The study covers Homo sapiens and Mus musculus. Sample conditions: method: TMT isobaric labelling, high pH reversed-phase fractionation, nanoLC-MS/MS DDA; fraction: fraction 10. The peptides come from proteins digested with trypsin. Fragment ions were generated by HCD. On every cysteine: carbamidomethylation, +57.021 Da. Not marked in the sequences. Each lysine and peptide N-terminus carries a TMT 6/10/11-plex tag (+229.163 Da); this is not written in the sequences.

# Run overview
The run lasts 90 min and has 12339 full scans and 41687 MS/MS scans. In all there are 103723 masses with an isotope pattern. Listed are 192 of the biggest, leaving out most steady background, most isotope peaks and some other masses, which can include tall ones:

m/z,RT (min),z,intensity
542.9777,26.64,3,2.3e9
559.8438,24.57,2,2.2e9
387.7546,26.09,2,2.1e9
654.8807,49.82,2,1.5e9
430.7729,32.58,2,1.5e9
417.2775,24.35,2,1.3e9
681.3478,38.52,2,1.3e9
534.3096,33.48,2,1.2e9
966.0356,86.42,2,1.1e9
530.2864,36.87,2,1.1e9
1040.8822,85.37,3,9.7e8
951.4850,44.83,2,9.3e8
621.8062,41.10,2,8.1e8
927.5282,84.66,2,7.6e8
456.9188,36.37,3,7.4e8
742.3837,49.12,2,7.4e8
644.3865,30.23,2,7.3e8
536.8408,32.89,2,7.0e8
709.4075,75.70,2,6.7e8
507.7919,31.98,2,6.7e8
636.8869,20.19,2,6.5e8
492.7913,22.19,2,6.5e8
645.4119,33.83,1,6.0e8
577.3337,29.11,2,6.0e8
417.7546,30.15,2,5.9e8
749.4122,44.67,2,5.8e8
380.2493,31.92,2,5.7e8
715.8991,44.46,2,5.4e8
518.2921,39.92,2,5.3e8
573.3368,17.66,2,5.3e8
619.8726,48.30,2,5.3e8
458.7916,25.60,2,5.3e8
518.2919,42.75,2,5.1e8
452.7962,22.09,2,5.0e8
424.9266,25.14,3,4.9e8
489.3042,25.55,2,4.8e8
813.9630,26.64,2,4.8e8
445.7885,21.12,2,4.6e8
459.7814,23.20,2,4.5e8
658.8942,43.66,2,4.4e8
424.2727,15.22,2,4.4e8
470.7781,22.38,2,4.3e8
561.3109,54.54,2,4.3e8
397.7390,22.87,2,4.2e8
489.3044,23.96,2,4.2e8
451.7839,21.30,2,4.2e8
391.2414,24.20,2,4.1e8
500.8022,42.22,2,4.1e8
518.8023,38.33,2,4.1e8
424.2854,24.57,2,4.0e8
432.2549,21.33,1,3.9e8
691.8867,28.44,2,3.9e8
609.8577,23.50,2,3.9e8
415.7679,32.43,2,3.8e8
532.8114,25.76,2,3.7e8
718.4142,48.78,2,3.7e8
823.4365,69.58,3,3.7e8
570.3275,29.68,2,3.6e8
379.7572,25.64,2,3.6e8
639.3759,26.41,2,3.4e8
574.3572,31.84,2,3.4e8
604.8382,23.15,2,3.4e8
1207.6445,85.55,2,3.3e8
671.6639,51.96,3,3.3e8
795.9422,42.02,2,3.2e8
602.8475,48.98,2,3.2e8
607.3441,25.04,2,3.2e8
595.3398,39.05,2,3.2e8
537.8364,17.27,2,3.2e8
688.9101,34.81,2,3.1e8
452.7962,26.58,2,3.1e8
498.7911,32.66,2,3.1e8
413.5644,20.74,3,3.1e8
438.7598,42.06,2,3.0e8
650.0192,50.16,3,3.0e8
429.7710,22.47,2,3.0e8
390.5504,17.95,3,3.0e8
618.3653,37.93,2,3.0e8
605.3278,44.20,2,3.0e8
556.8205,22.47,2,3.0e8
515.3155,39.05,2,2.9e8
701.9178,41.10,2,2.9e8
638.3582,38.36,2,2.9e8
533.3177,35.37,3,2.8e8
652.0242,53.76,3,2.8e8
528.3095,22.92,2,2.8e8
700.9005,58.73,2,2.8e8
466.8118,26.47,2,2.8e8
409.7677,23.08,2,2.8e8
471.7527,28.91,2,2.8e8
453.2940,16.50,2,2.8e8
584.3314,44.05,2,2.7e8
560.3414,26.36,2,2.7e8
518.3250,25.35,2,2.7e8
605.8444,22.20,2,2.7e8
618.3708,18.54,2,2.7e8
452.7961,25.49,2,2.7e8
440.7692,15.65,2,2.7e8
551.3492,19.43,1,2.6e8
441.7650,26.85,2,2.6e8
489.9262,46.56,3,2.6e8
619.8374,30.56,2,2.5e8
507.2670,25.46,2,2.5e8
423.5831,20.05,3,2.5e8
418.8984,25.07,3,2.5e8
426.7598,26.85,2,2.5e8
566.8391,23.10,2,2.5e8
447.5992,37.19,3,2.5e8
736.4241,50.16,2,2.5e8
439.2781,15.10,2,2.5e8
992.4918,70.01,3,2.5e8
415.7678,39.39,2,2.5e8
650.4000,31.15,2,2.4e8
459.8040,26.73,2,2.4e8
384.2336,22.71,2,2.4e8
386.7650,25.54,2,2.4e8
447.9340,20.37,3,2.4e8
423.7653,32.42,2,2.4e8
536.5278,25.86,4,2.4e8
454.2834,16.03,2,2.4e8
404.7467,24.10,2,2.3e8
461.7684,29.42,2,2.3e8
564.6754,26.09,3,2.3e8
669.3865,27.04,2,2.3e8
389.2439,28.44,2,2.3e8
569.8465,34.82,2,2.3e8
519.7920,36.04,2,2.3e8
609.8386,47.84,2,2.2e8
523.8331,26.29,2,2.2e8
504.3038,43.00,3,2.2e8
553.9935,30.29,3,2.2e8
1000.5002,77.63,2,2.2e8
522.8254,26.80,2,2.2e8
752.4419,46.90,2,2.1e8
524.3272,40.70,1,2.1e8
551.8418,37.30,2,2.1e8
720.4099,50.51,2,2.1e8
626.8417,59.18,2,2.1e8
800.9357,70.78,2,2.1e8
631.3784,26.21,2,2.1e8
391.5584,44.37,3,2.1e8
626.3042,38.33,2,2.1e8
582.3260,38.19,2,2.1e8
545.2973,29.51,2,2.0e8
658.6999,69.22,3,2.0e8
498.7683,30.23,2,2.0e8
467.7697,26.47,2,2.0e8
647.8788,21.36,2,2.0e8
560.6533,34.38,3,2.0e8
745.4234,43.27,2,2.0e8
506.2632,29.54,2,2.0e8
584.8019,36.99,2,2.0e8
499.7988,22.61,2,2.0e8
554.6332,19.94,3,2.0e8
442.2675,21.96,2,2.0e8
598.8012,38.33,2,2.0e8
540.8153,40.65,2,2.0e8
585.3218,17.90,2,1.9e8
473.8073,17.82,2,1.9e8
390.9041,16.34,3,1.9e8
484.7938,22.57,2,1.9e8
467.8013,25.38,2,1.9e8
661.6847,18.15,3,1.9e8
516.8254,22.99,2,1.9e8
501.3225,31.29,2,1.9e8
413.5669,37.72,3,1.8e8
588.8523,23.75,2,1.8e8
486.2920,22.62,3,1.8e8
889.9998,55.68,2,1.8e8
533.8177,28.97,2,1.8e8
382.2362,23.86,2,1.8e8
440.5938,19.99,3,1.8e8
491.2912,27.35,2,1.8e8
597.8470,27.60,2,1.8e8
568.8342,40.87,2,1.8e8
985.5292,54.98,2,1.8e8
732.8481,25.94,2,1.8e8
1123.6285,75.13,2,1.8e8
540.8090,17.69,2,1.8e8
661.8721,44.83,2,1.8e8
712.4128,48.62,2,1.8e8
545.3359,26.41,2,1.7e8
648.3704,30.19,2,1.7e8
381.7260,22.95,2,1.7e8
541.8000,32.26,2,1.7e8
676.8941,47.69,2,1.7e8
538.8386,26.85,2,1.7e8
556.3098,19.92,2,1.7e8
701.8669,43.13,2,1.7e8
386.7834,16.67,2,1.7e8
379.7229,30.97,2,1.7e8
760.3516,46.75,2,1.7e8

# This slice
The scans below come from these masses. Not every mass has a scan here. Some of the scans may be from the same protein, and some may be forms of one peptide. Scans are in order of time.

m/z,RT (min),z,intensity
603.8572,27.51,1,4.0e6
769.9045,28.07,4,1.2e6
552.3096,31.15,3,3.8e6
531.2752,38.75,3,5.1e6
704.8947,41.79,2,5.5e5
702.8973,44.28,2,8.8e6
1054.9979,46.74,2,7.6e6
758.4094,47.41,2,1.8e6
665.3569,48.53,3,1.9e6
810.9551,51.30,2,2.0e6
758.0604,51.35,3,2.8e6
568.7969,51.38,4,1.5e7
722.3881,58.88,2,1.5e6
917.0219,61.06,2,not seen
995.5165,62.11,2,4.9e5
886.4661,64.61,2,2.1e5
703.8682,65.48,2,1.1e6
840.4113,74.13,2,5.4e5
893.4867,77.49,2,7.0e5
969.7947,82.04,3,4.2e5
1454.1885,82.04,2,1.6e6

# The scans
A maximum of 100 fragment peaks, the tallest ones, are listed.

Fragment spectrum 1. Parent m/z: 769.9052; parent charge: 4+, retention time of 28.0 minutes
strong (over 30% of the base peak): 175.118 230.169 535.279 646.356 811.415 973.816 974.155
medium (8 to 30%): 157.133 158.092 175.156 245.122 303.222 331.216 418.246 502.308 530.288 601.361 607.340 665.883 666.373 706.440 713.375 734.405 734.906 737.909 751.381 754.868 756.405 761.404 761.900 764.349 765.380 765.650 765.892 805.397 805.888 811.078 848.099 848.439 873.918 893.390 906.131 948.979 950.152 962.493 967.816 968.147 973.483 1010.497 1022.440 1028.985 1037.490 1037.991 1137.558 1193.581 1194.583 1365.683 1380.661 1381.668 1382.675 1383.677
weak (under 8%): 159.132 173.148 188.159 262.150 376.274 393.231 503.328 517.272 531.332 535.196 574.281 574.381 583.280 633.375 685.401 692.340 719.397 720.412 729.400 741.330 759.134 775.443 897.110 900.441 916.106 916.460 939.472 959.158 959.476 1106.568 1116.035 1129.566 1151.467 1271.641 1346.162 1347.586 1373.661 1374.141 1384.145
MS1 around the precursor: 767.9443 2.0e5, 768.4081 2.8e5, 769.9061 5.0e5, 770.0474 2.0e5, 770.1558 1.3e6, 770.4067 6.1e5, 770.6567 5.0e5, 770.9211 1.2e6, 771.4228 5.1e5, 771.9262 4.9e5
Matched peaks: y1-NH3 158.092; y1 175.118; whole tag 230.169; y2-NH3 245.122; y2 262.150; a1 303.222; b1 331.216; b2 418.246; b5++ 502.308; a3 503.328; y5-H2O 517.272; b3 531.332; y5 535.279; b7++ 601.361; b4 646.356; b8++ 665.883; internal KPTE 685.401; b9++ 734.405; b9++ 13C 734.906; y11++ 754.868; y7 764.349; precursor-NH3++++ 765.650; y12++ 805.397; y17+++ 811.078; y17+++ 13C 811.415; b16+++ 848.099; b16+++ 13C 848.439; y13++ 873.918; y8 893.390; b18+++ 906.131; b20+++ 968.147; y9 1022.440; y16-NH3++ 1028.985; y16++ 1037.490; y10 1151.467; b16++ 1271.641
Candidate: TSLDKPTEHTKEEENDSSVSR
Match confidence: 99%
Protein: Sentrin-specific protease 7 (Senp7, Q8BUH8)

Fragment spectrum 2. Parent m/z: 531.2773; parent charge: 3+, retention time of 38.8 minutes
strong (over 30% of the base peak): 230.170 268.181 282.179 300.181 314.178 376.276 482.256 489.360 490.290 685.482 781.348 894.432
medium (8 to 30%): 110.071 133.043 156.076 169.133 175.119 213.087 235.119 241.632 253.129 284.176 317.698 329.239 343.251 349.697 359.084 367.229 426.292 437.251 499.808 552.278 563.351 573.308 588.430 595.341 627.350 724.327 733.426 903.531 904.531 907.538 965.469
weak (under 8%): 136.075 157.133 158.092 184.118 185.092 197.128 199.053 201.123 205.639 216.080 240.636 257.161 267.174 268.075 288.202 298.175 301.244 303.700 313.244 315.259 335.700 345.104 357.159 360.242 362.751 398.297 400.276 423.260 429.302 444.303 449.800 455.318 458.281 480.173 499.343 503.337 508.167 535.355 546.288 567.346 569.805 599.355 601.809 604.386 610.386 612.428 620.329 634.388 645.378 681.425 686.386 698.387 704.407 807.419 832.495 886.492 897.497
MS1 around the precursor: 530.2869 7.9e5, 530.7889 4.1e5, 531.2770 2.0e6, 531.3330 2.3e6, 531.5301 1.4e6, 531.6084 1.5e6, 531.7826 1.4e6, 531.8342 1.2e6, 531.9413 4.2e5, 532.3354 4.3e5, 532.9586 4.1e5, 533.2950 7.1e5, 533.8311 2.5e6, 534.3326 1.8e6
Matched peaks: immonium H 110.071; immonium Y 136.075; y1-NH3 158.092; y1 175.119; whole tag 230.170; y2-NH3 257.161; b3++ 314.178; a1 315.259; b1 343.251; internal GGDD 345.104; b4++ 349.697; b2-CH4SO 426.292; y3 437.251; b2 490.290; y4 552.278; b3-CH4SO 563.351; a3 599.355; b3 627.350; b4-CH4SO 634.388; b4 698.387; y6 724.327; y7 781.348; y8 894.432; y9 965.469
Candidate: LM(ox)HAIGGDDYVR
Match confidence: 90%
Protein: Prenylcysteine oxidase 1 (Pcyox1, Q9CQF9)

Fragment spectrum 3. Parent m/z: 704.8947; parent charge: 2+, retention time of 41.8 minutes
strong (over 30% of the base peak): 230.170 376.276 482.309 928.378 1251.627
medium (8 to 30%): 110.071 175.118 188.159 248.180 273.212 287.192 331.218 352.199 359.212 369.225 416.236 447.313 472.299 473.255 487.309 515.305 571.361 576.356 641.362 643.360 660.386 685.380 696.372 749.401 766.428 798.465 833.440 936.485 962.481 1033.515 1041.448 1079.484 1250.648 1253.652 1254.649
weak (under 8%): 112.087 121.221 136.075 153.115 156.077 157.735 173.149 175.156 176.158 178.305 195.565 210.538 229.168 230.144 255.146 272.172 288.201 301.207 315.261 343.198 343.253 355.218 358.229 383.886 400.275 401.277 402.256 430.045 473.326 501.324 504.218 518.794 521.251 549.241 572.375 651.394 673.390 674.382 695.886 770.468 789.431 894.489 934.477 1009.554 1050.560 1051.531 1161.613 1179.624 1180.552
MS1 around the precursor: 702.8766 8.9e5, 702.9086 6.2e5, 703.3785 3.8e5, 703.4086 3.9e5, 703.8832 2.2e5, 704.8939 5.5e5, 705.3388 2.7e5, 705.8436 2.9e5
Matched peaks: whole tag 230.170; a1 331.218; b1 359.212; y1 376.276; b2 416.236; y2 447.313; a3 487.309; b3 515.305; y3 576.356; b4 643.360; precursor-H2O++ 695.886; precursor-NH3++ 696.372; y4-NH3 749.401; y4 766.428; b5 833.440; y5 894.489; b6 962.481; b7 1033.515
Candidate: EGVQW(kyn)EAK
Match confidence: 90%
Protein: Chromodomain-helicase-DNA-binding protein 3 (CHD3, Q12873, Homo sapiens)

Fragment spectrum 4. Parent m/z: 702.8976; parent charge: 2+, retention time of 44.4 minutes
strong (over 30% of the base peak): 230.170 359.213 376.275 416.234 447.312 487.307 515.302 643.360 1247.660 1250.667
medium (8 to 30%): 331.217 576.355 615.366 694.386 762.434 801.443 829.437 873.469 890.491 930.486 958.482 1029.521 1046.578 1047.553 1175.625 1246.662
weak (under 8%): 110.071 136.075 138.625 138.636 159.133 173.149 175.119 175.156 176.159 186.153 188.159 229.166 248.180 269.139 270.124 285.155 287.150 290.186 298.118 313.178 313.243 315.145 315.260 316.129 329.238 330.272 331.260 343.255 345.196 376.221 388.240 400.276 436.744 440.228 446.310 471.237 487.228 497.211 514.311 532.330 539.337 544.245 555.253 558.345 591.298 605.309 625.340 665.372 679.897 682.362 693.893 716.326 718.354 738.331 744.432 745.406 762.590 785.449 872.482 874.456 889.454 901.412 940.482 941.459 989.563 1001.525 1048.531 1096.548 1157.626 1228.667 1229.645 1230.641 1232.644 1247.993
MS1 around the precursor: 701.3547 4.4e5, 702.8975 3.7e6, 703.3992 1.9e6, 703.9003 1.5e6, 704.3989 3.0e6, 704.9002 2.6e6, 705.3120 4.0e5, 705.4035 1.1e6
Against scan 3, the neutral mass is about 3.99 Da lighter. The peaks in common include scan 3's b1, b2, b3, b4, y1, y2 and y3. Moved by the same mass: scan 3's b5 to 829.437, b6 to 958.482, b7 to 1029.521, y4 to 762.434, y5 to 890.491.
Matched peaks: whole tag 230.170; internal GVQ 285.155; internal QW-CO 287.150; internal WE-H2O 298.118; internal QW 315.145; internal WE 316.129; a1 331.217; b1 359.213; y1 376.275; a2 388.240; b2 416.234; y5-H2O++ 436.744; y2 447.312; internal GVQW 471.237; a3 487.307; b3 515.302; y3-H2O 558.345; y3 576.355; a4 615.366; b4 643.360; precursor-H2O++ 693.893; precursor-NH3++ 694.386; y4-NH3 745.406; y4 762.434; a5 801.443; b5 829.437; y5-H2O 872.482; y5-NH3 873.469; y5 890.491; a6 930.486; b6-NH3 941.459; b6 958.482; y6 989.563; a7 1001.525; b7 1029.521; y7 1046.578
Candidate: EGVQWEAK
Match confidence: 99%
Protein: Chromodomain-helicase-DNA-binding protein 3 (CHD3, Q12873, Homo sapiens)

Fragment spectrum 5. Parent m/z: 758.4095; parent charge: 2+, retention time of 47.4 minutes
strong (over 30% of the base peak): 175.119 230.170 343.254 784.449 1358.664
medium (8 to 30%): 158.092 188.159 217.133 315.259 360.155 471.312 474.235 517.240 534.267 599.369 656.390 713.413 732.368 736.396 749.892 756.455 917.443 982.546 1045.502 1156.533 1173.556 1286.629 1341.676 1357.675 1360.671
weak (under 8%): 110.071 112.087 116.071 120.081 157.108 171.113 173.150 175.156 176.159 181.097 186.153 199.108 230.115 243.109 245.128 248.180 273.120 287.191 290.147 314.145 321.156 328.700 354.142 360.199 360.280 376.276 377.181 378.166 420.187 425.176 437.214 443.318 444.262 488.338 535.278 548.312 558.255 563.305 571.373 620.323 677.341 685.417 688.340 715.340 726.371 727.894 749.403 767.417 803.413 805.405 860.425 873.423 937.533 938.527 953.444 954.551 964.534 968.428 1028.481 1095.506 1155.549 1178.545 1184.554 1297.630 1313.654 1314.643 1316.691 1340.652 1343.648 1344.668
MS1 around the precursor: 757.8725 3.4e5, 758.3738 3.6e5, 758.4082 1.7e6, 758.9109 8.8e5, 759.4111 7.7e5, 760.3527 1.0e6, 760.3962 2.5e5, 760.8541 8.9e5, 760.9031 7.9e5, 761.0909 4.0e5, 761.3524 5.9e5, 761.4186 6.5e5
Matched peaks: immonium R-NH3 112.087; immonium F 120.081; y1-H2O 157.108; y1-NH3 158.092; internal PT-CO 171.113; y1 175.119; internal PT-H2O 181.097; internal PT 199.108; internal PF-CO 217.133; whole tag 230.170; internal QGG 243.109; internal PF 245.128; y2-NH3 273.120; y2 290.147; internal QQG 314.145; a1 315.259; b1 343.254; internal PFD 360.155; y3-NH3 420.187; y3 437.214; a2 443.318; b2 471.312; y4-NH3 517.240; y4 534.267; internal PTPFD 558.255; a3 571.373; b3 599.369; b4 656.390; a5 685.417; b5 713.413; y6-NH3 715.340; y6 732.368; precursor-H2O++ 749.403; precursor-NH3++ 749.892; a6 756.455; b6-NH3 767.417; b6 784.449; y7 803.413; y8 860.425; y9 917.443; a8 954.551; b8-H2O 964.534; b8 982.546; y10-NH3 1028.481; y10 1045.502; y11-H2O 1155.549; y11-NH3 1156.533; y11 1173.556
Candidate: LQQGGAPTPFDR
Match confidence: 99%
Protein: ATP-dependent 6-phosphofructokinase, liver type (Pfkl, P12382)

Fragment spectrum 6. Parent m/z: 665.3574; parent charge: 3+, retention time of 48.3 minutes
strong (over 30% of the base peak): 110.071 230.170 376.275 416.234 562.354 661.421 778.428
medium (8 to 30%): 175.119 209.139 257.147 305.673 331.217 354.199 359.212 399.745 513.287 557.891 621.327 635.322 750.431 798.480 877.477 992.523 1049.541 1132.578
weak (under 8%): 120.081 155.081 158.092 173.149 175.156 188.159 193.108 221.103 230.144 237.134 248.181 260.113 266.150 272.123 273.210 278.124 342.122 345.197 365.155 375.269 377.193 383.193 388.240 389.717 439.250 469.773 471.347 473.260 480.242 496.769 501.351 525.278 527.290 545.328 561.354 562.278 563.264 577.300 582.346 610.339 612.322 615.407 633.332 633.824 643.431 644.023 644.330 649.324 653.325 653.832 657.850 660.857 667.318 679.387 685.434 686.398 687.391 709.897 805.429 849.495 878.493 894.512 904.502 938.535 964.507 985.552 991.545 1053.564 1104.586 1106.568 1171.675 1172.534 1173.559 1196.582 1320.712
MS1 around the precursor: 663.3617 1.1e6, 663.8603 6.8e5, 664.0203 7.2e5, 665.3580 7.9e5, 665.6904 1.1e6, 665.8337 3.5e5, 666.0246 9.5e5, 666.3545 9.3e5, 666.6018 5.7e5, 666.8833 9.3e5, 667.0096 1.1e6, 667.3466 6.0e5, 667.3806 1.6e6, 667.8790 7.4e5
Matched peaks: immonium H 110.071; internal GP 155.081; internal HV-CO 209.139; whole tag 230.170; internal HV 237.134; internal PPA 266.150; internal VDG 272.123; y3++ 331.217; internal GM(ox)H 342.122; b1 359.212; y1 376.275; internal PAVD 383.193; a2 388.240; y4++ 399.745; b2 416.234; y5++ 473.260; internal PPAVD 480.242; b3 513.287; y2-NH3 545.328; y2 562.354; internal PPPAVD 577.300; a4 582.346; b4 610.339; precursor-CH4SO+++ 644.023; y3 661.421; b11++ 667.318; a6 750.431; b6 778.428; y4 798.480; y6-CH4SO 938.535; b8 992.523; b9 1049.541; y7-CH4SO 1053.564; b10-CH4SO 1132.578; b10 1196.582
Candidate: EGPPPAVDGM(ox)HVWK
Match confidence: 99%
Protein: Prenylcysteine oxidase 1 (Pcyox1, Q9CQF9)

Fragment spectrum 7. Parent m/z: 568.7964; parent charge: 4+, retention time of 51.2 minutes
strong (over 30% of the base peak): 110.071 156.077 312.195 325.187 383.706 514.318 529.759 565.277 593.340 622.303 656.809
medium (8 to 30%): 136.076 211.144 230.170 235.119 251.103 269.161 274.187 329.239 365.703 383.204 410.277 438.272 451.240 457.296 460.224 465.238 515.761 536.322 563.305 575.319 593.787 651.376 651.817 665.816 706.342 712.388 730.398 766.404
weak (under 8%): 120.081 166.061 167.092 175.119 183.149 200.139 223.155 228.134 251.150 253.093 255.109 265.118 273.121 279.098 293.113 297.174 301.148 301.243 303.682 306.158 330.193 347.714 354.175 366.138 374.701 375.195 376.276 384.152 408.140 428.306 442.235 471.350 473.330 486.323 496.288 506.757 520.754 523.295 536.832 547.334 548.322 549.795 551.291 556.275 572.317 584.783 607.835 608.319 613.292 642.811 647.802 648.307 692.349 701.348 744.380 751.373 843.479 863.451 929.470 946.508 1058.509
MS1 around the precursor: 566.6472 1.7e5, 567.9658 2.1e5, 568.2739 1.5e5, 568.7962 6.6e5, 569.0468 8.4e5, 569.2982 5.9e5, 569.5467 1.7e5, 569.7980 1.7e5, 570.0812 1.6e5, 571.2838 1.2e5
Matched peaks: immonium H 110.071; immonium Y 136.076; y1 156.077; internal PL-CO 183.149; internal LN-CO 200.139; internal PL 211.144; internal LN 228.134; whole tag 230.170; internal HP 235.119; internal DY-CO 251.103; y2-H2O 251.150; internal HD 253.093; internal YE-CO 265.118; y2 269.161; internal AGGS 273.121; internal DY 279.098; internal YE 293.113; y5++ 297.174; internal GGSV 301.148; a1 301.243; internal PLN 325.187; b1 329.239; y6++ 365.703; b5-H2O++ 374.701; b5-NH3++ 375.195; y3 383.204; b5++ 383.706; internal DYE 408.140; internal PLNL 438.272; b2 457.296; b6++ 465.238; a3 486.323; y4 496.288; b3 514.318; b7-H2O++ 520.754; b7++ 529.759; b8-H2O++ 556.275; b8++ 565.277; y11++ 572.317; b9-H2O++ 584.783; y5 593.340; b9++ 593.787; y12++ 607.835; b10-H2O++ 613.292; b10++ 622.303; b4 651.376; b11-H2O++ 656.809; b11++ 665.816; b12-H2O++ 706.342; y6 730.398; b5 766.404; y7 843.479; b6 929.470; b7 1058.509
Candidate: VQGHDYEAGGSVIHPLNLH
Match confidence: 99%
Protein: Prenylcysteine oxidase 1 (Pcyox1, Q9CQF9)

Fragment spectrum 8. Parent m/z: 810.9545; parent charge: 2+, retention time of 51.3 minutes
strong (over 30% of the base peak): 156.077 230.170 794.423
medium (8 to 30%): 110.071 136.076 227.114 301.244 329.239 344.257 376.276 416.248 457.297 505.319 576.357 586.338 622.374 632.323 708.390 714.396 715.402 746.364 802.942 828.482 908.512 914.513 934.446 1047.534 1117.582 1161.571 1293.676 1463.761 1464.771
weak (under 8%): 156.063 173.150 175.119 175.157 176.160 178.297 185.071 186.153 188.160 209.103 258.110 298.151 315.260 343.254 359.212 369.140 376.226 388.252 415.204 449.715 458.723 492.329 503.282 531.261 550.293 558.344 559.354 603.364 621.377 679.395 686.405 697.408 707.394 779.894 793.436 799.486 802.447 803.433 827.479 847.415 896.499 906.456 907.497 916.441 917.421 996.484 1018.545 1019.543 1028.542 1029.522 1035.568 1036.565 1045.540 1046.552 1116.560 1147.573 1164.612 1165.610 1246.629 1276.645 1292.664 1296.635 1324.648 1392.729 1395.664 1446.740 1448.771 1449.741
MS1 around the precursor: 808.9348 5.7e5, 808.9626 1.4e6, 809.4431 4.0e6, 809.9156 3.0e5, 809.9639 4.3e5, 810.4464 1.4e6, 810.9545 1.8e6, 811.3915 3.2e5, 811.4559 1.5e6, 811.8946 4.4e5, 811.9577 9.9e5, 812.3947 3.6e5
Matched peaks: whole tag 230.170; a1 301.244; b1 329.239; y1 376.276; b2 457.297; y2 505.319; a3 558.344; y3 576.357; b3 586.338; a4 686.405; y4 707.394; b4 714.396; y5 794.423; a5 799.486; precursor-NH3++ 802.447; precursor-NH3++ 13C 802.942; b5 827.479; b6-H2O 896.499; y6 907.497; b6 914.513; y7-NH3 1018.545; b7-NH3 1028.542; y7 1035.568; b7 1045.540; y8-NH3 1147.573; y8 1164.612; y9 1292.664
Candidate: VQEQLSMAEK
Match confidence: 99%
Protein: Leucine zipper transcription factor-like protein 1 (Lztfl1, Q9JHQ5)

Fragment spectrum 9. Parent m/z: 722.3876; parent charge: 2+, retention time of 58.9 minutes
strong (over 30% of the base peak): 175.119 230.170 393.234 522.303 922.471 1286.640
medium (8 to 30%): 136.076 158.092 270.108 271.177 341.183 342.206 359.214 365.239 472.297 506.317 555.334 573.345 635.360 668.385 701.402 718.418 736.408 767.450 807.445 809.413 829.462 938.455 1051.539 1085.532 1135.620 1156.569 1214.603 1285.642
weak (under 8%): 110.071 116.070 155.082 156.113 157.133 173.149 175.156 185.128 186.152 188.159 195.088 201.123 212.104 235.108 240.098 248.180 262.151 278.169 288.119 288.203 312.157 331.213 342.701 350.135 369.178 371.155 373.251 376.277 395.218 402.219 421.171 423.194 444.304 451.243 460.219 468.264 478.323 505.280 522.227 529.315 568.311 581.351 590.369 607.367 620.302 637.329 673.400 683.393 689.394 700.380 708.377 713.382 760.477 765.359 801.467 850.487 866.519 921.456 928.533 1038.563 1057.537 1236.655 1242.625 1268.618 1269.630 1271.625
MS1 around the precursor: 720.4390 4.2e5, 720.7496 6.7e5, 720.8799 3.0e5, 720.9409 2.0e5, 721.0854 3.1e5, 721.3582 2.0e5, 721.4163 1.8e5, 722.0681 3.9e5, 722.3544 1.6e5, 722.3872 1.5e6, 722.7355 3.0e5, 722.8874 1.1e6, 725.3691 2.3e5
Matched peaks: immonium Y 136.076; internal AI-CO 157.133; y1-NH3 158.092; y1 175.119; internal AI 185.128; whole tag 230.170; internal YA 235.108; internal TAD-H2O 270.108; y2-NH3 271.177; internal TAD 288.119; y2 288.203; internal ADY 350.135; a1 365.239; b1 393.234; internal ADYA 421.171; a2 478.323; y4-NH3 505.280; b2 506.317; y4 522.303; a3 607.367; y5-NH3 620.302; b3 635.360; y5 637.329; precursor-H2O++ 713.382; b4 736.408; b5 807.445; y7 809.413; b6 922.471; y8 938.455; y9 1051.539; a7 1057.537; b7 1085.532; b8 1156.569
Candidate: YLETADYAIR
Match confidence: 99%
Protein: AP-2 complex subunit alpha-1 (Ap2a1, P17426)
Apparently also in the isolation window: ELTQQVTPGDVVSIHGVR (3+, m/z 722.07): y4 468.264; b2 472.297; b3 573.345; y5 581.351; y6 668.385; b4 701.402; y7 767.450; b5 829.462; y8 866.519; b6 928.533; y10 1038.563; y11 1135.620

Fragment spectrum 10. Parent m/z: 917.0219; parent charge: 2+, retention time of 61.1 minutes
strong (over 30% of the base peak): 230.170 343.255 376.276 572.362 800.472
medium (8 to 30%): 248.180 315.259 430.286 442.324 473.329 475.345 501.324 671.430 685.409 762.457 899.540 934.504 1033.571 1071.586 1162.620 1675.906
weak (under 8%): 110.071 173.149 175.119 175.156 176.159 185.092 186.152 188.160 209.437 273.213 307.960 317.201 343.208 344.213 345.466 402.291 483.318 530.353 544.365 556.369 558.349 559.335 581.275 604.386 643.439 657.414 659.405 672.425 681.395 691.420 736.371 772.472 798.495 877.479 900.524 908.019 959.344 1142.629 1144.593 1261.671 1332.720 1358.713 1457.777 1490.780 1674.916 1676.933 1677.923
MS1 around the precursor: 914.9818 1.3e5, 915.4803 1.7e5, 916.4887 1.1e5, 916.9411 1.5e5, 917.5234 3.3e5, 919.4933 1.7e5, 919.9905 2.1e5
Matched peaks: whole tag 230.170; a1 315.259; b1 343.255; y1 376.276; a2 402.291; b2 430.286; a3 473.329; y2 475.345; b3-H2O 483.318; b3 501.324; a4 544.365; b4 572.362; y3 604.386; a5 643.439; b5 671.430; y4 691.420; y5 762.457; a6 772.472; b6 800.472; y6 877.479; b7 899.540; precursor-H2O++ 908.019; y7 934.504; y8 1033.571; b9 1071.586; b10 1142.629; y9 1162.620; y11 1332.720; b12 1358.713; b13 1457.777; y13 1490.780
Candidate: LSAAVEVGDASEVK
Match confidence: 99%
Protein: DNA polymerase epsilon catalytic subunit A (Pole, Q9WVF7)

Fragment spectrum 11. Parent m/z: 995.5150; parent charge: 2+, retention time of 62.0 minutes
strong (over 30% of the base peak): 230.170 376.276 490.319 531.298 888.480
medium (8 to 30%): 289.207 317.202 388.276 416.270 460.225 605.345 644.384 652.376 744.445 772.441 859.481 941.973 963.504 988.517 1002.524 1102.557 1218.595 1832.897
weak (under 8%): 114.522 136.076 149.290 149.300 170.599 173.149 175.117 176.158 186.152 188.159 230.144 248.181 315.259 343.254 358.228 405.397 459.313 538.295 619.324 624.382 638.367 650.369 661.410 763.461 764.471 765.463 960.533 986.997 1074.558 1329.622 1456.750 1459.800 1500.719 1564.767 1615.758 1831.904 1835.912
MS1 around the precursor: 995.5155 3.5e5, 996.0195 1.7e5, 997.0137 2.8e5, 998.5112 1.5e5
Matched peaks: whole tag 230.170; a1 289.207; b1 317.202; y1 376.276; a2 388.276; b2 416.270; y2 490.319; b3 531.298; y3 605.345; b4 644.384; a5 744.445; b5 772.441; b6 859.481; y5 888.480; precursor-NH3++ 986.997; b7 988.517; y6 1002.524; a8 1074.558; b8 1102.557; y8 1218.595; y9-NH3 1329.622; b11 1500.719
Candidate: SVDLQSENPWDNK
Match confidence: 99%
Protein: E3 ubiquitin-protein ligase synoviolin (Syvn1, Q9DBY1)

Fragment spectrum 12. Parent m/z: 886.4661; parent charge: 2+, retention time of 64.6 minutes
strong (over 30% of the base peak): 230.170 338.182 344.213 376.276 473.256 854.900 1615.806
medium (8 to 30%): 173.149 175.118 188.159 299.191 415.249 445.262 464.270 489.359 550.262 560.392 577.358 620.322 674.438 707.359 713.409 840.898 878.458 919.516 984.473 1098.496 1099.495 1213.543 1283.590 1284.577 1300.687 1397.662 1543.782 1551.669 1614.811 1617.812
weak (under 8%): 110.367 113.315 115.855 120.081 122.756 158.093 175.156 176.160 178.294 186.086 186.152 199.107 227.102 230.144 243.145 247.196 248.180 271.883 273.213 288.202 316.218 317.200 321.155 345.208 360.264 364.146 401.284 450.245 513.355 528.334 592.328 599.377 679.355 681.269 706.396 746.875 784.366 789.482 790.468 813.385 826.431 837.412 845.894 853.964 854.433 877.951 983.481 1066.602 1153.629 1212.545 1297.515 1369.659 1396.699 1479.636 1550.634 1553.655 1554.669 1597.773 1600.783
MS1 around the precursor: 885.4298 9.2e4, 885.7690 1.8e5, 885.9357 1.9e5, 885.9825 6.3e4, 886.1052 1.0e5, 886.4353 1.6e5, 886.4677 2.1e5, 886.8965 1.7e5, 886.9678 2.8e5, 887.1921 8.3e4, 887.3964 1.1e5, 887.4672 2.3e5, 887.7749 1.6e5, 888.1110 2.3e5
Matched peaks: immonium F 120.081; whole tag 230.170; a1 316.218; b1 344.213; y1 376.276; a2 445.262; b2 473.256; y2 489.359; y3 560.392; a3 592.328; b3 620.322; y4 674.438; b4 707.359; y5 789.482; a5 826.431; b5-NH3 837.412; b5 854.433; precursor-NH3++ 877.951; b6 983.481; b7 1098.496; b7 13C 1099.495; b8 1212.545; b9 1283.590
Candidate: NEFSFEDNAIK
Match confidence: 99%
Protein: Chromodomain-helicase-DNA-binding protein 3 (CHD3, Q12873, Homo sapiens)

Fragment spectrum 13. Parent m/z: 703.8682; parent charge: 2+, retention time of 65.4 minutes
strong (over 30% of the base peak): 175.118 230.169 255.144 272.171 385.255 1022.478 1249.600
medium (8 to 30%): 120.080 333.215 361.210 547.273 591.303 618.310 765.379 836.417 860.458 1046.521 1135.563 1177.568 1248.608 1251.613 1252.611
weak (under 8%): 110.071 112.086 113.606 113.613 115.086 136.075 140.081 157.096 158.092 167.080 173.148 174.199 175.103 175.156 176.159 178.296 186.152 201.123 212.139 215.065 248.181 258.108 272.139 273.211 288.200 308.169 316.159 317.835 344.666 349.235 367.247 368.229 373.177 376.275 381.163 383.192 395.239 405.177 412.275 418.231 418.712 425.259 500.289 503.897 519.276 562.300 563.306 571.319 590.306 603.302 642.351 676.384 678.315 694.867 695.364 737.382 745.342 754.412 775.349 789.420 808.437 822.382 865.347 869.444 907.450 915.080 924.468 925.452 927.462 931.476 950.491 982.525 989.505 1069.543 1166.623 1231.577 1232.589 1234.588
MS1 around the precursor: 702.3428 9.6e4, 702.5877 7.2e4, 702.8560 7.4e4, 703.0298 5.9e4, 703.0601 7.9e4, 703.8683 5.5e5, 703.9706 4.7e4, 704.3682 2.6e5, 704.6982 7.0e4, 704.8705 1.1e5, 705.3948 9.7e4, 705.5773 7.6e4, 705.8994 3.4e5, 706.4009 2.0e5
Matched peaks: immonium R-NH3 112.086; immonium F 120.080; y1-NH3 158.092; y1 175.118; whole tag 230.169; y2-NH3 255.144; internal GEA 258.108; y2 272.171; a1 333.215; b1 361.210; y3-H2O 367.247; y3-NH3 368.229; y3 385.255; internal GEAF 405.177; b2 418.231; a3 519.276; b3 547.273; y5 571.319; b4 618.310; y6 642.351; precursor-H2O++ 694.867; precursor-H2O++ 13C 695.364; a5 737.382; b5 765.379; y7 789.420; b6 836.417; y8 860.458; b7 907.450; y9 989.505; b8 1022.478; y10 1046.521; b9 1135.563
Candidate: MGEAFAADIPR
Match confidence: 99%
Protein: AP-2 complex subunit alpha-1 (Ap2a1, P17426)

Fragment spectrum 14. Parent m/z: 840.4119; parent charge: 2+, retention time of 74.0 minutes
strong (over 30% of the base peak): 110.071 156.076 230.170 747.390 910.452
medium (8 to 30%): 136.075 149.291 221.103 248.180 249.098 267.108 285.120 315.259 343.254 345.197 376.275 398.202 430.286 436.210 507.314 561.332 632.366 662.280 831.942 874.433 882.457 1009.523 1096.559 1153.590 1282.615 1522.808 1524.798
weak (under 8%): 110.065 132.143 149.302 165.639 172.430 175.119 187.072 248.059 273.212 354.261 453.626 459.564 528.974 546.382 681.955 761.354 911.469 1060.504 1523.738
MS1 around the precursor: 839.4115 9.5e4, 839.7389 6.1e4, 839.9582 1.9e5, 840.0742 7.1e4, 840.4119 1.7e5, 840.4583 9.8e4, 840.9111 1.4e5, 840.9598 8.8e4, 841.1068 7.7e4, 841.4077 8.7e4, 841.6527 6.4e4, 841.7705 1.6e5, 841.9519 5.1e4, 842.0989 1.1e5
Matched peaks: immonium H 110.071; immonium Y 136.075; y1 156.076; internal AD 187.072; whole tag 230.170; y2-H2O 267.108; y2 285.120; a1 315.259; b1 343.254; y3 398.202; b2 430.286; b3 561.332; b4 632.366; b5 747.390; a6 882.457; b6 910.452; b7 1009.523; b8 1096.559; b9 1153.590; b10 1282.615
Candidate: ISMADYVSGELEH
Match confidence: 99%
Protein: ATP-dependent 6-phosphofructokinase, liver type (Pfkl, P12382)

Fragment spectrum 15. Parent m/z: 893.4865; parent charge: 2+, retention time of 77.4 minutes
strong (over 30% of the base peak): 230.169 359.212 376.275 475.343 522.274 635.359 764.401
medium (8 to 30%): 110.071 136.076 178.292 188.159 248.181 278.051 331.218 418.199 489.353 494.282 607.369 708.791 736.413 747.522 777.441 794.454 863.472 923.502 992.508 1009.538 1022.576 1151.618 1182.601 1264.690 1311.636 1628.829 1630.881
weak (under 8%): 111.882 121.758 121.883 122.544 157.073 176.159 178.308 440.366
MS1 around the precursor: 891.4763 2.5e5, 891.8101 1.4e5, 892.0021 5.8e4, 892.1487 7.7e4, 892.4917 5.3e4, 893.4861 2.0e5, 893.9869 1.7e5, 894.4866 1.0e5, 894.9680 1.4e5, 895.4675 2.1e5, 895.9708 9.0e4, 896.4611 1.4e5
Matched peaks: immonium Y 136.076; whole tag 230.169; a1 331.218; b1 359.212; y1 376.275; y2 475.343; a2 494.282; b2 522.274; a3 607.369; b3 635.359; b4 764.401; y4-NH3 777.441; y4 794.454; b5 863.472; y5 923.502; b6 992.508; y6 1022.576; y7 1151.618; b7 1182.601; y8 1264.690; b8 1311.636
Candidate: EYLEVEW(kyn)EVK
Match confidence: 90%
Protein: Sentrin-specific protease 7 (Senp7, Q8BUH8) (or a close relative)

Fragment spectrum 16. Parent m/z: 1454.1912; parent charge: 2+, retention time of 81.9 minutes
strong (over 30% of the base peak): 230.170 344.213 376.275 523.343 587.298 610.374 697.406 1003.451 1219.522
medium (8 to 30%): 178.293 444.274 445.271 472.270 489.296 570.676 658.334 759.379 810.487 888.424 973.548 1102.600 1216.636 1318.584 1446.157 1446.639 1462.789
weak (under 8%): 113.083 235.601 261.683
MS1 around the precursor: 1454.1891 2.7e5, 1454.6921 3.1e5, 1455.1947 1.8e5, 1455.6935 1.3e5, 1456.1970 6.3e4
Matched peaks: whole tag 230.170; b1 344.213; y1 376.275; a2 444.274; b2 472.270; y2 523.343; b3 587.298; y3 610.374; b4 658.334; y4 697.406; b5 759.379; y5 810.487; b6 888.424; y6 973.548; b7 1003.451; y7 1102.600; y8 1216.636; b9 1219.522; b10 1318.584; b11 1446.639
Candidate: NQDATEDTDVQNMNEYLSSFK
Match confidence: 99%
Protein: Chromodomain-helicase-DNA-binding protein 3 (CHD3, Q12873, Homo sapiens)

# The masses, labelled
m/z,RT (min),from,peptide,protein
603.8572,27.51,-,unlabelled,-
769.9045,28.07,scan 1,TSLDKPTEHTKEEENDSSVSR,Senp7
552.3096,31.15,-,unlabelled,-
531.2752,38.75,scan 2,LM(ox)HAIGGDDYVR,Pcyox1
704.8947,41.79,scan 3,EGVQW(kyn)EAK,CHD3
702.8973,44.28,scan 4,EGVQWEAK,CHD3
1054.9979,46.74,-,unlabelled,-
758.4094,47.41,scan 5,LQQGGAPTPFDR,Pfkl
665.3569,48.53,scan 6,EGPPPAVDGM(ox)HVWK,Pcyox1
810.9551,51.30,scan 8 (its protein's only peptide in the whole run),VQEQLSMAEK,Lztfl1 (rests on one peptide)
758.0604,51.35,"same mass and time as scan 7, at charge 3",VQGHDYEAGGSVIHPLNLH,Pcyox1
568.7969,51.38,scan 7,VQGHDYEAGGSVIHPLNLH,Pcyox1
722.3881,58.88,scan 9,YLETADYAIR,Ap2a1
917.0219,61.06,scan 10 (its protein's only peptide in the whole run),LSAAVEVGDASEVK,Pole (rests on one peptide)
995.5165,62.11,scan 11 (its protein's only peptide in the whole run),SVDLQSENPWDNK,Syvn1 (rests on one peptide)
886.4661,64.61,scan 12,NEFSFEDNAIK,CHD3
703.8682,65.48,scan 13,MGEAFAADIPR,Ap2a1
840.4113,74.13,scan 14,ISMADYVSGELEH,Pfkl
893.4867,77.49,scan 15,EYLEVEW(kyn)EVK,Senp7 (or a close relative)
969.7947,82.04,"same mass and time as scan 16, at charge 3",NQDATEDTDVQNMNEYLSSFK,CHD3
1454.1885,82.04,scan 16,NQDATEDTDVQNMNEYLSSFK,CHD3

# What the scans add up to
- Scans 1 and 15: 2 peptides of Sentrin-specific protease 7 (Senp7, Q8BUH8). These scans cover residues 310-330 and 942-951 of its 1037 residues. 1 of the peptides could also come from a close relative.
- Scans 2, 6 and 7: 3 peptides of Prenylcysteine oxidase 1 (Pcyox1, Q9CQF9). These scans cover residues 80-98, 182-193 and 393-406 of its 505 residues.
- Scans 3, 4, 12 and 16: 3 peptides of Chromodomain-helicase-DNA-binding protein 3 (CHD3, Q12873, Homo sapiens). These scans cover residues 426-433, 829-839 and 1267-1287 of its 2000 residues.
- Scans 5 and 14: 2 peptides of ATP-dependent 6-phosphofructokinase, liver type (Pfkl, P12382). These scans cover residues 661-672 and 756-768 of its 780 residues.
- Scans 9 and 13: 2 peptides of AP-2 complex subunit alpha-1 (Ap2a1, P17426). These scans cover residues 143-153 and 412-421 of its 977 residues.